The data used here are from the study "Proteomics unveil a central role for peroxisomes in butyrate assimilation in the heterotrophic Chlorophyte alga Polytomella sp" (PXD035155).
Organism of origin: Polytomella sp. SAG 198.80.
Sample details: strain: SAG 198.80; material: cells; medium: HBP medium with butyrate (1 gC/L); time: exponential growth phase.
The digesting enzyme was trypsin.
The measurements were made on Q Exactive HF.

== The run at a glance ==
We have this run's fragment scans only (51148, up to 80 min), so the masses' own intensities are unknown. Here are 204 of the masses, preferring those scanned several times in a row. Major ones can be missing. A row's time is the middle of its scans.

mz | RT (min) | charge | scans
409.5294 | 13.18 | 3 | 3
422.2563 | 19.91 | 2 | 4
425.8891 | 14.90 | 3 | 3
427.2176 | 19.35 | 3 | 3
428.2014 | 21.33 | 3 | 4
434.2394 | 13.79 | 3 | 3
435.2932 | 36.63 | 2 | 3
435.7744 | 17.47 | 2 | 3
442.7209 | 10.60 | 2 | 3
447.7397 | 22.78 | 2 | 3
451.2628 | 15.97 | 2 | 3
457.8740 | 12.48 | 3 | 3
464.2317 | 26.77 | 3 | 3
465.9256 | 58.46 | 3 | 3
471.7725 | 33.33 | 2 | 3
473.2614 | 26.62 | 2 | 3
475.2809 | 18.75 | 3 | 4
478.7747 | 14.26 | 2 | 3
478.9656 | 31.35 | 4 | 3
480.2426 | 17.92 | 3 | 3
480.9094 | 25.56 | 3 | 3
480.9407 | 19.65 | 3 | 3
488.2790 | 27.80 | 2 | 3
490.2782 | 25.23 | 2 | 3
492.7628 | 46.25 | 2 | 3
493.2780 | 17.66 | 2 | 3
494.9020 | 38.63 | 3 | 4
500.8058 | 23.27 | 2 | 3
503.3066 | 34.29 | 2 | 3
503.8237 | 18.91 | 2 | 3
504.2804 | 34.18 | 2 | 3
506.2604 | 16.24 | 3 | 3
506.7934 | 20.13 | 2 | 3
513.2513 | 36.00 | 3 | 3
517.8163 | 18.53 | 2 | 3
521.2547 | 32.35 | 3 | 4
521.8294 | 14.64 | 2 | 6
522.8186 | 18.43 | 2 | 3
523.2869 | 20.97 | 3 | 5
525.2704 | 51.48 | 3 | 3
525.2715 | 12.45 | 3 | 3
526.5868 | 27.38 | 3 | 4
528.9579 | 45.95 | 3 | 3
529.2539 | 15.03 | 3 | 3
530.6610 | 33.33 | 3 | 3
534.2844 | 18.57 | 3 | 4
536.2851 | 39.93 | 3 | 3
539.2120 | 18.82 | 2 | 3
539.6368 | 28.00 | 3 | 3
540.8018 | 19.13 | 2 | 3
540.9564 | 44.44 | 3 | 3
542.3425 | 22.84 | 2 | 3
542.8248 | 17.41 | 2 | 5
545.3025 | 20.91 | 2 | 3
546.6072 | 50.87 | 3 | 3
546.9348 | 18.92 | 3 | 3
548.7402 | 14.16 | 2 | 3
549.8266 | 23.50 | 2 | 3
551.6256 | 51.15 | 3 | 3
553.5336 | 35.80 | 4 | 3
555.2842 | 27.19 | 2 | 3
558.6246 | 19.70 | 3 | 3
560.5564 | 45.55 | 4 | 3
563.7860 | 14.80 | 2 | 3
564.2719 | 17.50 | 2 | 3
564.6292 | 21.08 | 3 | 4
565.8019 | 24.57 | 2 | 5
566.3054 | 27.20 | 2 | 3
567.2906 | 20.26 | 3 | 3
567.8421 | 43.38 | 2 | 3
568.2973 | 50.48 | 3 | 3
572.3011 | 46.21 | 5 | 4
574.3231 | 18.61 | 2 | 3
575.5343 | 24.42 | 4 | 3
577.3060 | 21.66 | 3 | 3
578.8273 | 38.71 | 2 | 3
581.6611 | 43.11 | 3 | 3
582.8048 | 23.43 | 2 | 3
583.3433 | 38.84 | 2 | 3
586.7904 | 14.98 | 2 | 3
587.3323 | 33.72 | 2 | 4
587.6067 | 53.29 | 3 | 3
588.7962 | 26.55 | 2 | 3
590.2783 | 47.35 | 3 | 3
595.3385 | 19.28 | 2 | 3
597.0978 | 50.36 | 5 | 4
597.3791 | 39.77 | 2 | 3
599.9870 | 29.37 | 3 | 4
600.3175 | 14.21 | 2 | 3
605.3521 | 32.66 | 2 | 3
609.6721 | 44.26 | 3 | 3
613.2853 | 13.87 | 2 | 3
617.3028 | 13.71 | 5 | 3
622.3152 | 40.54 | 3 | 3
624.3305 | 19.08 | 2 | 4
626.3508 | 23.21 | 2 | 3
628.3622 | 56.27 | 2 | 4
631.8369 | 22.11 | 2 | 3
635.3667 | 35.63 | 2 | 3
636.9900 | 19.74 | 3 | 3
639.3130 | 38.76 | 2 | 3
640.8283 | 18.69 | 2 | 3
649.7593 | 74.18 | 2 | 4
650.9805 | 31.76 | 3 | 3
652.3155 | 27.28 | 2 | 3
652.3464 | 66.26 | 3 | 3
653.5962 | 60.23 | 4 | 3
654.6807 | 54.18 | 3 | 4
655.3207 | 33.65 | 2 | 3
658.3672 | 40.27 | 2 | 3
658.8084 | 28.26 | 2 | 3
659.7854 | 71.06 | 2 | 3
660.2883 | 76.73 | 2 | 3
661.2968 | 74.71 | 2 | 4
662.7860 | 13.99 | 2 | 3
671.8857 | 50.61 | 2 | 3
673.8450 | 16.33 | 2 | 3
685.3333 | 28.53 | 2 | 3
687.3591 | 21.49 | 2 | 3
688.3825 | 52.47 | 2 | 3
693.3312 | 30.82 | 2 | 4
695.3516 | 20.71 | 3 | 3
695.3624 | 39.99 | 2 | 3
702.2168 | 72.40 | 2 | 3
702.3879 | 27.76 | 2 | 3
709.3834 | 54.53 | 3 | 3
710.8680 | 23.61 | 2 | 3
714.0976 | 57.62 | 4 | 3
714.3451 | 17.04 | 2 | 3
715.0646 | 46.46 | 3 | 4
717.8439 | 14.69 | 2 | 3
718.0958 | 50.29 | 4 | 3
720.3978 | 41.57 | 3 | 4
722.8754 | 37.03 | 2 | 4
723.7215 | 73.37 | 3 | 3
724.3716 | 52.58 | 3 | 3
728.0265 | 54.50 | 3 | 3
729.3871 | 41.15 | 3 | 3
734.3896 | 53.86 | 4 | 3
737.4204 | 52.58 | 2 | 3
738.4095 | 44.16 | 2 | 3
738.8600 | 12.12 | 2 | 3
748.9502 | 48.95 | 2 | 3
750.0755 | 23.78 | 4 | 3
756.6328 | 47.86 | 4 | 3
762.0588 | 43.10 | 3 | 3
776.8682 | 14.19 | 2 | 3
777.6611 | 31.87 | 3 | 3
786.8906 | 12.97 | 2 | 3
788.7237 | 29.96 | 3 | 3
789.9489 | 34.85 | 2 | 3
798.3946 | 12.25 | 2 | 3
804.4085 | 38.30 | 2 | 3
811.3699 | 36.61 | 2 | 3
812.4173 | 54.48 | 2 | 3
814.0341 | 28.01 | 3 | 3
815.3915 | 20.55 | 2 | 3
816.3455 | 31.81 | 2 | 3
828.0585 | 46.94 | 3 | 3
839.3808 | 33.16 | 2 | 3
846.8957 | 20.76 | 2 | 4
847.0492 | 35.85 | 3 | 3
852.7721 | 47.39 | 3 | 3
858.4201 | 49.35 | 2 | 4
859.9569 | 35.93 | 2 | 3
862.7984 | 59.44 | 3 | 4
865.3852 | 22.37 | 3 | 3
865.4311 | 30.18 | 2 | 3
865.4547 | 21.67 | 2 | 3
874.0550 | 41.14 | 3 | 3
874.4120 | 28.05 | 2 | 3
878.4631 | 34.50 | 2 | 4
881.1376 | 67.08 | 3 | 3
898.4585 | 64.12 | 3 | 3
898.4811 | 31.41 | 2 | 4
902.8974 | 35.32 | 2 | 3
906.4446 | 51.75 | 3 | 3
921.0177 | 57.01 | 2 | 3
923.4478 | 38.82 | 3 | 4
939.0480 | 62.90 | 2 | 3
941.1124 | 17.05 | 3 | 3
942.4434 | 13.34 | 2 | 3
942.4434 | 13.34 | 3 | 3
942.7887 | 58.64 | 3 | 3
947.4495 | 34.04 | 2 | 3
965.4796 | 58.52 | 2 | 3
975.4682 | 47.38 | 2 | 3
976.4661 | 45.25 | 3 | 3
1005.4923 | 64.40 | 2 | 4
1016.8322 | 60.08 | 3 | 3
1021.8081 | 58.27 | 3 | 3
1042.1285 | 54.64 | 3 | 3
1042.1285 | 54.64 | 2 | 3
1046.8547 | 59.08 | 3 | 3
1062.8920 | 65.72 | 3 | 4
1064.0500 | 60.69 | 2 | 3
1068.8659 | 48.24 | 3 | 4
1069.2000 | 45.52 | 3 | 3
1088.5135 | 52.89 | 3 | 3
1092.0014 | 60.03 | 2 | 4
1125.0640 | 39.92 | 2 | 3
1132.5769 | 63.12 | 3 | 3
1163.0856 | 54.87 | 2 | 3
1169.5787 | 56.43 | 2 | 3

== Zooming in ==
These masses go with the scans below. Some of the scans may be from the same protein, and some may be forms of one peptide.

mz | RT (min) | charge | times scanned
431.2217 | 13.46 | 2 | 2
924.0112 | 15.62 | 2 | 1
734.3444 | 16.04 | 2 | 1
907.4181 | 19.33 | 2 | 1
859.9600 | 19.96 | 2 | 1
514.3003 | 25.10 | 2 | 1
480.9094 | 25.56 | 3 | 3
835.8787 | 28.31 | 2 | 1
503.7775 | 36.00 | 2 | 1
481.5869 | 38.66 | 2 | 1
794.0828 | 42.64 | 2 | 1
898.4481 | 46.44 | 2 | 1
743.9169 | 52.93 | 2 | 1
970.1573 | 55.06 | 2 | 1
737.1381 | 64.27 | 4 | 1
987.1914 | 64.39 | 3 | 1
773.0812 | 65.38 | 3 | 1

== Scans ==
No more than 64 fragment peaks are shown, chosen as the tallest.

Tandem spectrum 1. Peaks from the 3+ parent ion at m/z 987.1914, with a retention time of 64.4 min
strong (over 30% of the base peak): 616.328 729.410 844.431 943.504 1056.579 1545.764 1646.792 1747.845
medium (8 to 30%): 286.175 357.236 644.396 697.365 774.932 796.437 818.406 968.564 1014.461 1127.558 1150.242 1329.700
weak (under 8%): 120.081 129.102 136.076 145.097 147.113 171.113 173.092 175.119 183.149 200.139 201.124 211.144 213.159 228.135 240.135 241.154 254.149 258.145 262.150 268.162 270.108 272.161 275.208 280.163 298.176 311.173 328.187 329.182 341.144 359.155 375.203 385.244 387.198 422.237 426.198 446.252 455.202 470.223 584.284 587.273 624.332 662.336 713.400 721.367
Best hit: TALVDAASVASLITTSEC[+71.0371]VIVDLPEDKK, probability 40% / something else, probability 60%
Interpreted peaks: y1 147.113 | y2 275.208 | y5 616.328 | y6 729.410 | y7 844.431 | y8 943.504 | y9 1056.579 | y11 1329.700 | y13 1545.764 | y14 1646.792 | y15 1747.845 | b2 173.092 | b3 286.175 | b4 385.244 | y1-H2O 129.102 | y12-NH3++ 721.367 | b3-H2O 268.162 | b7-H2O 624.332 | a2 145.097 | internal VA 171.113 | internal LP-CO 183.149 | internal SL 201.124 | internal LP 211.144 | internal LV 213.159 | internal ASV-H2O 240.135 | internal ASL-H2O 254.149 | internal ASV 258.145 | internal ASL 272.161 | internal LVD 328.187 | internal AASV 329.182 | internal PEDK 470.223

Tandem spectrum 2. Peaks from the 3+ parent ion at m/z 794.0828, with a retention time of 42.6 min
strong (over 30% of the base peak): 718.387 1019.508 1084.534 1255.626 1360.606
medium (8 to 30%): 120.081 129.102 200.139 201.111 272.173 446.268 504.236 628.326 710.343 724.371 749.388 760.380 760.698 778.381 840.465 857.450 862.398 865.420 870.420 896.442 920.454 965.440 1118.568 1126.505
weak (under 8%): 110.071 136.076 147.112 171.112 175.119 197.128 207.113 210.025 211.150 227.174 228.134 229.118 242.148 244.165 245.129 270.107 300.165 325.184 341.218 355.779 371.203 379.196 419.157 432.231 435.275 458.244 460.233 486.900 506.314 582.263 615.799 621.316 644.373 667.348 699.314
Best hit: LDIPTVAEGQVHVVSDPDFIAR selected as M+2, probability 85% / something else, probability 15%
Interpreted peaks: y1 175.119 | y4 506.314 | y6 718.387 | y8 920.454 | y9 1019.508 | y10 1118.568 | y11 1255.626 | y11++ 628.326 | b2 229.118 | imm H 110.071 | imm F 120.081

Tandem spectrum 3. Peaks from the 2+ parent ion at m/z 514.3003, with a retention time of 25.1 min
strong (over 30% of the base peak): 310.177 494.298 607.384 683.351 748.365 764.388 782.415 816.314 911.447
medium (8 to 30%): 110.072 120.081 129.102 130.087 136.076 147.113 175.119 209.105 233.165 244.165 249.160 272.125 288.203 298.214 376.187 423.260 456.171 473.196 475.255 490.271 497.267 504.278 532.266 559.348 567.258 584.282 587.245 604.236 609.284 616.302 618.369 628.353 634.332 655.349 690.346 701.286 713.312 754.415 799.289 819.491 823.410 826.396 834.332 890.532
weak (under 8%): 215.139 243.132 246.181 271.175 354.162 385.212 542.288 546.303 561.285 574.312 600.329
Best hit: HAFLDVVVK, probability 99%
Interpreted peaks: y1 147.113 | y2 246.181 | y5 559.348 | y7 819.491 | y8 890.532 | b2 209.105 | b5 584.282 | b6 683.351 | b7 782.415 | y1-H2O 129.102 | y1-NH3 130.087 | y5-H2O++ 271.175 | imm H 110.072 | imm F 120.081

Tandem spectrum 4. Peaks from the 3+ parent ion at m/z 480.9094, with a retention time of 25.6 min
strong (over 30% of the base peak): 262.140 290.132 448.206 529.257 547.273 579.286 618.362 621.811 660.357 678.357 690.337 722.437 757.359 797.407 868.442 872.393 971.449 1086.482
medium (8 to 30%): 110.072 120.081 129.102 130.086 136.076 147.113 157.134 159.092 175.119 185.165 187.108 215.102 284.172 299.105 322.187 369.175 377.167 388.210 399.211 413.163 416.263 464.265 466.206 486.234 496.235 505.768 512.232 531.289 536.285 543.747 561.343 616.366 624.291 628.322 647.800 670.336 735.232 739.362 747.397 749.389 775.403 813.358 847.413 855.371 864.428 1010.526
Best hit: AAIVDVDEVMNHK, probability 99%
Interpreted peaks: y1 147.113 | y2 284.172 | y4 529.257 | y5 628.322 | y6 757.359 | y7 872.393 | y8 971.449 | y8++ 486.234 | y9 1086.482 | y9++ 543.747 | b12++ 647.800 | y1-H2O 129.102 | y1-NH3 130.086 | y4-NH3 512.232 | y6-H2O 739.362 | y7-NH3 855.371 | imm H 110.072

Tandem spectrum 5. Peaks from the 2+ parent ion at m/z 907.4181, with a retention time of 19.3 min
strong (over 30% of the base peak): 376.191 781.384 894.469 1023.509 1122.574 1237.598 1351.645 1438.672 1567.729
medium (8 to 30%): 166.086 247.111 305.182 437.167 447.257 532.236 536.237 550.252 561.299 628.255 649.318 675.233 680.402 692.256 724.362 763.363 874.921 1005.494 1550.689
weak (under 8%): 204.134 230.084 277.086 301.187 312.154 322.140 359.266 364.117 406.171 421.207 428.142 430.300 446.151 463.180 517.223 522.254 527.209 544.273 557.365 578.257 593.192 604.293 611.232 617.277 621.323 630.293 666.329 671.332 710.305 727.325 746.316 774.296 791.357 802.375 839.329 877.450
Best hit: VM[+15.9949]ESNDVELGYNAATGK, probability 99%
Interpreted peaks: y2 204.134 | y3 305.182 | y5 447.257 | y6 561.299 | y7 724.362 | y8 781.384 | y9 894.469 | y10 1023.509 | y11 1122.574 | y12 1237.598 | y13 1351.645 | y14 1438.672 | y15 1567.729 | b2 247.111 | b4 463.180 | b6 692.256 | y6-NH3 544.273 | y9-NH3 877.450 | y10-H2O 1005.494 | y15-NH3 1550.689 | b3-CH4SO 312.154 | b6-CH4SO 628.255 | b6-NH3 675.233 | b7-CH4SO 727.325 | b7-NH3 774.296 | internal M[+15.9949]E 277.086 | internal M[+15.9949]ES 364.117 | internal GYNA 406.171 | internal ESND 446.151

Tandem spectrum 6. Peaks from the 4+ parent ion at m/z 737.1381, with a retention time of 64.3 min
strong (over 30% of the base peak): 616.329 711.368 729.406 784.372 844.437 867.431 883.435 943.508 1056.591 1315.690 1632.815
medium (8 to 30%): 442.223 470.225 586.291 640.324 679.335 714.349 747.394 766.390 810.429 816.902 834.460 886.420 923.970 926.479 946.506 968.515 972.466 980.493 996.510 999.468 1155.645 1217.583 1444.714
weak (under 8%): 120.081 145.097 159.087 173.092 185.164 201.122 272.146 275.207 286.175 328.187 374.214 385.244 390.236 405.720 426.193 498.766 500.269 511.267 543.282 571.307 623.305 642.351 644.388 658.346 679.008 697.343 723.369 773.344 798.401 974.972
Best hit: TALVDAASVASLITTSEC[+57.0215]VIVDLPEDKK, probability 99%
Interpreted peaks: y2 275.207 | y3 390.236 | y5 616.329 | y6 729.406 | y7 844.437 | y8 943.508 | y9 1056.591 | y10 1155.645 | y11 1315.690 | y11++ 658.346 | y12 1444.714 | y13++ 766.390 | y14 1632.815 | y14++ 816.902 | y15++ 867.431 | y16++ 923.970 | b2 173.092 | b3 286.175 | b4 385.244 | b5 500.269 | b6 571.307 | b7 642.351 | y8-NH3 926.479 | y12-NH3++ 714.349 | b8-H2O 711.368 | b9-H2O 810.429 | a2 145.097 | internal SL 201.122 | internal LVD 328.187 | internal PEDK 470.225

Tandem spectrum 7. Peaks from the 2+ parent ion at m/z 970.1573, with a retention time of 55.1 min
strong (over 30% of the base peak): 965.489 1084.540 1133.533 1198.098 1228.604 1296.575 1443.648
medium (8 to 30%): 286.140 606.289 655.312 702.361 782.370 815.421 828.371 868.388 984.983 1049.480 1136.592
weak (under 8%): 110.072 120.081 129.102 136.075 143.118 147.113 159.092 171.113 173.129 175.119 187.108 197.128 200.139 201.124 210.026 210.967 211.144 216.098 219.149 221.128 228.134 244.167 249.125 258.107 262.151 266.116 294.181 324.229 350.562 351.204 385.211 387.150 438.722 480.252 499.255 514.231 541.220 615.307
Best hit: unknown

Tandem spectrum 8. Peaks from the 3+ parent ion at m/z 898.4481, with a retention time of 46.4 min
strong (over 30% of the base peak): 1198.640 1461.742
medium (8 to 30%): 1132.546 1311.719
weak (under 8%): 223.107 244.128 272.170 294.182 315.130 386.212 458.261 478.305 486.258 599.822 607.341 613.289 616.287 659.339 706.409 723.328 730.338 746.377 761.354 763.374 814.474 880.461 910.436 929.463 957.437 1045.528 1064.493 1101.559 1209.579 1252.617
Best hit: DAQIGQLSEC[+57.0215]KPLSEDDVVELAFK selected as M+2, probability 90%
Interpreted peaks: y2 294.182 | y4 478.305 | y5 607.341 | y6 706.409 | y13 1461.742 | y20++ 1132.546 | b3 315.130 | b6 613.289

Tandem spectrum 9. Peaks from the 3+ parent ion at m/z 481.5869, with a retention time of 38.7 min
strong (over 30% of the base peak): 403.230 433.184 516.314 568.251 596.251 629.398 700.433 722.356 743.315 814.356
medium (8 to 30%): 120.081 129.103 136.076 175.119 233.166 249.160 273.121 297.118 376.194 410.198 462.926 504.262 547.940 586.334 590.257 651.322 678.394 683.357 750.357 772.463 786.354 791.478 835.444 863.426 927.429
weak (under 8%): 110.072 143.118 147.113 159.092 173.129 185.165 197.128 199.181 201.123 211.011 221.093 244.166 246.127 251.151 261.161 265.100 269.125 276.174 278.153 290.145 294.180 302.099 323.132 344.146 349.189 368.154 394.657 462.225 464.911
Best hit: no confident match

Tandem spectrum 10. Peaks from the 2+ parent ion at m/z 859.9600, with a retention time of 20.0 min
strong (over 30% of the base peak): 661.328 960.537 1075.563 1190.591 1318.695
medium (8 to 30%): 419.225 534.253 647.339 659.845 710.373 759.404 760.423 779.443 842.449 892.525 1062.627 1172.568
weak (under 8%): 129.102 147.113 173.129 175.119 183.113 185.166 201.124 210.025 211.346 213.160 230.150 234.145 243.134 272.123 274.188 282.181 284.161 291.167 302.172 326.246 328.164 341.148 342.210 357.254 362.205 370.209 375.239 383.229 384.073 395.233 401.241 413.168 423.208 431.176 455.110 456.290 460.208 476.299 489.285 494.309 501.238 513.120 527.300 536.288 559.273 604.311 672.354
Best hit: VTVTKDDSIILDGAGSK, probability 99%
Interpreted peaks: y1 147.113 | y2 234.145 | y3 291.167 | y4 362.205 | y5 419.225 | y6 534.253 | y7 647.339 | y8 760.423 | y10 960.537 | y11 1075.563 | y12 1190.591 | y13 1318.695 | y13++ 659.845 | y14++ 710.373 | b2 201.124 | b4 401.241 | y1-H2O 129.102 | b2-H2O 183.113 | b3-H2O 282.181 | b4-H2O 383.229 | a2 173.129 | internal TK 230.150 | internal TVT-H2O 284.161 | internal TVT 302.172 | internal DDSI 431.176 | internal TKDD 460.208

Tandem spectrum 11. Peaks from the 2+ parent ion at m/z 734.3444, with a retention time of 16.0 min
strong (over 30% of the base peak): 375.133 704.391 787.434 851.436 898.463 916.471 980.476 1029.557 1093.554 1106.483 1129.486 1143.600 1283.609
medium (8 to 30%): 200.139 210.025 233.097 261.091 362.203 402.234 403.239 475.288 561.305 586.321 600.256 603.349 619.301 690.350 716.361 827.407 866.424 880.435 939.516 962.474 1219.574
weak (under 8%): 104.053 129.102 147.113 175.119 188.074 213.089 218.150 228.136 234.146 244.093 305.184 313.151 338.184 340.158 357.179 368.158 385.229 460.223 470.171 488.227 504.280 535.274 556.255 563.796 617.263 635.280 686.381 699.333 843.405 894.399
Best hit: MENLEM[+15.9949]TQLGSAK, probability 99%
Interpreted peaks: y1 147.113 | y2 218.150 | y3 305.184 | y4 362.203 | y5 475.288 | y6 603.349 | y7 704.391 | y8 851.436 | y9 980.476 | y10 1093.554 | b2 261.091 | b3 375.133 | b4 488.227 | b5 617.263 | b9 1106.483 | y1-H2O 129.102 | y2-H2O 200.139 | y6-NH3 586.321 | y7-H2O 686.381 | y8-CH4SO 787.434 | y9-CH4SO 916.471 | y9-H2O 962.474 | y10-CH4SO 1029.557 | y11-CH4SO 1143.600 | a2 233.097 | a4 460.223 | internal NL 228.136 | internal EN 244.093 | internal ENL 357.179 | imm M 104.053

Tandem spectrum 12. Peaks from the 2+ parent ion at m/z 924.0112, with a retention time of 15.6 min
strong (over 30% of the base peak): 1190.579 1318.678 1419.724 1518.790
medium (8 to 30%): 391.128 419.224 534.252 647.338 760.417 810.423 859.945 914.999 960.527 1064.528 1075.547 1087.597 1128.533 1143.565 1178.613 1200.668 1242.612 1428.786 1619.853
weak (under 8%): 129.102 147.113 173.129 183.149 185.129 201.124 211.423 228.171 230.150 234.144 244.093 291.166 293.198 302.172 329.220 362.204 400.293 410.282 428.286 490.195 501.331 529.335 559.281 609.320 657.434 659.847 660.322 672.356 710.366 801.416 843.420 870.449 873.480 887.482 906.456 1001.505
Against scan 10, the neutral mass is about 128.10 Da heavier. Recurring here: that scan's y7, y8, y10, y11, y12, y13, y13++ and y14++. Moved by the same mass: scan 10's b2 to 329.220 (b3 here), b4 to 529.335 (b5 here).
Best hit: KVTVTKDDSIILDGAGSK, probability 99%
Interpreted peaks: y1 147.113 | y2 234.144 | y3 291.166 | y4 362.204 | y5 419.224 | y6 534.252 | y7 647.338 | y8 760.417 | y10 960.527 | y11 1075.547 | y12 1190.579 | y13 1318.678 | y13++ 659.847 | y14 1419.724 | y14++ 710.366 | y15 1518.790 | y16 1619.853 | y16++ 810.423 | b2 228.171 | b3 329.220 | b4 428.286 | b5 529.335 | b6 657.434 | b8 887.482 | b10 1087.597 | b11 1200.668 | b13 1428.786 | y1-H2O 129.102 | y16-H2O++ 801.416 | b4-H2O 410.282 | b8-NH3 870.449 | a4 400.293 | prec-H2O++ 914.999 | internal VT-CO 173.129 | internal VT 201.124 | internal TK 230.150 | internal DGA 244.093 | internal TVT 302.172

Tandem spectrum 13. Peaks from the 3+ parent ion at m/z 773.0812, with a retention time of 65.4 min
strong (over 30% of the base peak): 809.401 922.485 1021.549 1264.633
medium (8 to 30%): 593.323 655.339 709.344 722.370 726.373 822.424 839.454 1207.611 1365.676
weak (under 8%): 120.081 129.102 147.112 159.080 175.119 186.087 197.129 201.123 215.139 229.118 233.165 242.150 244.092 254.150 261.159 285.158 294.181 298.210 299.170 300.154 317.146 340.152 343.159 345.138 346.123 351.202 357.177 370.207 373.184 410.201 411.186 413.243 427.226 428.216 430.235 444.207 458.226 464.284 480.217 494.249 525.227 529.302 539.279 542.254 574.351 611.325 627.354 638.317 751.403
Best hit: ANLQDIAILTGGEVISEELGFK, probability 99%
Interpreted peaks: y1 147.112 | y2 294.181 | y3 351.202 | y4 464.284 | y5 593.323 | y6 722.370 | y7 809.401 | y8 922.485 | y9 1021.549 | y11 1207.611 | y12 1264.633 | y13 1365.676 | b2 186.087 | b3 299.170 | b4 427.226 | b5 542.254 | b6 655.339 | b7 726.373 | b8 839.454 | y1-H2O 129.102 | b4-NH3 410.201 | b5-NH3 525.227 | b6-NH3 638.317 | b7-NH3 709.344 | b8-NH3 822.424 | internal LT-H2O 197.129 | internal IS 201.123 | internal LT 215.139 | internal DI 229.118 | internal LQ 242.150 | internal QD 244.092 | internal IAI 298.210 | internal DIA 300.154 | internal GGEV 343.159 | internal TGGE 345.138 | internal SEE 346.123 | internal LQD 357.177 | imm F 120.081

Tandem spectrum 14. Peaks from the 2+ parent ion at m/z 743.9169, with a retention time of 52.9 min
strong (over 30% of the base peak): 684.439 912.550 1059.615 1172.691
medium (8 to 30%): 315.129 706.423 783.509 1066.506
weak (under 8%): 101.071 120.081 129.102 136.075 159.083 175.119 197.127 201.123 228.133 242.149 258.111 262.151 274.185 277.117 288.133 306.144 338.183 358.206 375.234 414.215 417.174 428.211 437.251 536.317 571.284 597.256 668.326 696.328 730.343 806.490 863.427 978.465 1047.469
Best hit: GEQLFEVPVLLSR, probability 99%
Interpreted peaks: y1 175.119 | y2 262.151 | y3 375.234 | y6 684.439 | y7 783.509 | y8 912.550 | y9 1059.615 | y10 1172.691 | b3 315.129 | b4 428.211 | y3-NH3 358.206 | internal VP 197.127 | internal LS 201.123 | internal QL 242.149 | internal FE 277.117 | imm Q 101.071 | imm F 120.081

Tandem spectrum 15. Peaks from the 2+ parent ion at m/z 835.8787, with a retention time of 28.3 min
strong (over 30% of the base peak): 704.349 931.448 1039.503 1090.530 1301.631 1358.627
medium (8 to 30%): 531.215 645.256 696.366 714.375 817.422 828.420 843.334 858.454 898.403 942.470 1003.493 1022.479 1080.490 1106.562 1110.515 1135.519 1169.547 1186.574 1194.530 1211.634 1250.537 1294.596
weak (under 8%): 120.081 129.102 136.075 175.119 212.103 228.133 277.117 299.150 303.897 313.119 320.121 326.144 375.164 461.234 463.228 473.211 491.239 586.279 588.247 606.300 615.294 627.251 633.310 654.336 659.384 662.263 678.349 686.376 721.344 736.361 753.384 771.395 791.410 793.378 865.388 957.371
Best hit: KSTSGPGVGGPGGFGDMY, probability 90%
Interpreted peaks: y2 313.119 | y8 843.334 | y10 957.371 | b5 461.234 | b8 714.375 | b9 771.395 | b10 828.420 | b13 1039.503 | b14 1186.574 | b16 1358.627 | b8-H2O 696.366 | b9-H2O 753.384 | b13-NH3 1022.479 | b14-NH3 1169.547 | a8 686.376 | internal GPG 212.103 | internal FGD 320.121 | internal PGGFGD 531.215 | imm F 120.081 | imm Y 136.075

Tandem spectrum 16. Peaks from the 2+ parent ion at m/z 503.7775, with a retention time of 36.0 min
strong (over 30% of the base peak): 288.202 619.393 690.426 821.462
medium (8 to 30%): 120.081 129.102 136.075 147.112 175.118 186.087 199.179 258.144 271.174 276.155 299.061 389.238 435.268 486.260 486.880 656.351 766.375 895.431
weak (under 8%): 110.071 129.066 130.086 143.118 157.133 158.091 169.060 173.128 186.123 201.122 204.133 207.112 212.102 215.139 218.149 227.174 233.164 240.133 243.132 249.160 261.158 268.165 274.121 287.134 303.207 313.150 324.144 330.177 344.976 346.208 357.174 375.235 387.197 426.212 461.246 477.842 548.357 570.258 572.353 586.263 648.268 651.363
Best hit: GQMAALFLR, probability 99%
Interpreted peaks: y1 175.118 | y2 288.202 | y3 435.268 | y4 548.357 | y5 619.393 | y6 690.426 | y7 821.462 | b2 186.087 | y2-NH3 271.174 | b2-NH3 169.060 | a2 158.091 | internal LF-CO 233.164 | internal LF 261.158 | internal MAA 274.121 | imm F 120.081

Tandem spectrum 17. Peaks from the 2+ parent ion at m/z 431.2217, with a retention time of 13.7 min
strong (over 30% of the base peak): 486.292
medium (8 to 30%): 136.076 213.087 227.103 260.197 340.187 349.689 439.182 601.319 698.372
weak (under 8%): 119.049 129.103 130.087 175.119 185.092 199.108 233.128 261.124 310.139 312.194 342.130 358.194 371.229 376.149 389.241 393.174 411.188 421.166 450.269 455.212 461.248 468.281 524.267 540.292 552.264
Best hit: DPEM[+15.9949]ILK, probability 35% / something else, probability 65%
Interpreted peaks: y2 260.197 | b2 213.087 | b3 342.130 | y1-H2O 129.103 | y1-NH3 130.087 | a2 185.092

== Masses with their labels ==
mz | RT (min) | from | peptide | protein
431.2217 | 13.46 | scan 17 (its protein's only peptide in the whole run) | DPEM[+15.9949]ILK (only a guess) | Uncharacterized protein (A0A7S0VAB4), if the peptide is right (rests on one peptide)
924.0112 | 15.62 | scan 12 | KVTVTKDDSIILDGAGSK | Uncharacterized protein (A0A7S0V829)
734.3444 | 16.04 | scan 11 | MENLEM[+15.9949]TQLGSAK | Uncharacterized protein (A0A7S0V829)
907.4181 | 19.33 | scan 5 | VM[+15.9949]ESNDVELGYNAATGK | Uncharacterized protein (A0A7S0YJP8)
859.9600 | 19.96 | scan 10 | VTVTKDDSIILDGAGSK | Uncharacterized protein (A0A7S0V829)
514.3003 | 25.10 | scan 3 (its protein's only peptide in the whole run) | HAFLDVVVK | Peptidase S59 domain-containing protein (A0A7S0VQT5) (rests on one peptide)
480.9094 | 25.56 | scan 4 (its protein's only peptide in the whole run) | AAIVDVDEVMNHK | Serine/threonine-protein phosphatase (A0A7S0V0D4) (rests on one peptide)
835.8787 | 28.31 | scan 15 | KSTSGPGVGGPGGFGDMY | Uncharacterized protein (A0A7S0YJP8)
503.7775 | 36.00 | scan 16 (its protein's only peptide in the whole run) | GQMAALFLR | pantothenate kinase (A0A7S0VFF7) (rests on one peptide)
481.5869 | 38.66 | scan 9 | unknown | -
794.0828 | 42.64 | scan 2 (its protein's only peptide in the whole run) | LDIPTVAEGQVHVVSDPDFIAR selected as M+2 | J domain-containing protein (A0A7S0UUC3) (rests on one peptide)
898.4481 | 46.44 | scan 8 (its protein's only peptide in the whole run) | DAQIGQLSEC[+57.0215]KPLSEDDVVELAFK selected as M+2 | Serine/threonine-protein phosphatase (A0A7S0V0D4) (rests on one peptide)
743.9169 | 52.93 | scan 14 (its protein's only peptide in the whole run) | GEQLFEVPVLLSR | J domain-containing protein (A0A7S0UUC3) (rests on one peptide)
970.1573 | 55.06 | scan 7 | unknown | -
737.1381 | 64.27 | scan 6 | TALVDAASVASLITTSEC[+57.0215]VIVDLPEDKK | Uncharacterized protein (A0A7S0YJP8)
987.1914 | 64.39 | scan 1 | TALVDAASVASLITTSEC[+71.0371]VIVDLPEDKK (only a guess) | Uncharacterized protein (A0A7S0YJP8), if the peptide is right
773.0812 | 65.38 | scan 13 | ANLQDIAILTGGEVISEELGFK | Uncharacterized protein (A0A7S0V829)

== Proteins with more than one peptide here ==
- Scans 2 and 14: 2 peptides of J domain-containing protein (PPAR00522_LOCUS3161, A0A7S0UUC3, Polytomella parva). These scans cover residues 349-361 and 717-738 of its 814 residues.
- Scans 4 and 8: 2 peptides of Serine/threonine-protein phosphatase (PPAR00522_LOCUS7395, A0A7S0V0D4, Polytomella parva). These scans cover residues 15-38 and 277-289 of its 315 residues.
- Scans 5, 6 and 15: 3 peptides of Uncharacterized protein (PPAR00522_LOCUS16355, A0A7S0YJP8, Polytomella parva). These scans cover residues 104-120 and 138-182 of its 182 residues. Scan 1 may belong here too.
- Scans 10, 11, 12 and 13: 4 peptides of Uncharacterized protein (PPAR00522_LOCUS16354, A0A7S0V829, Polytomella parva). These scans cover residues 314-366 of its 409 residues.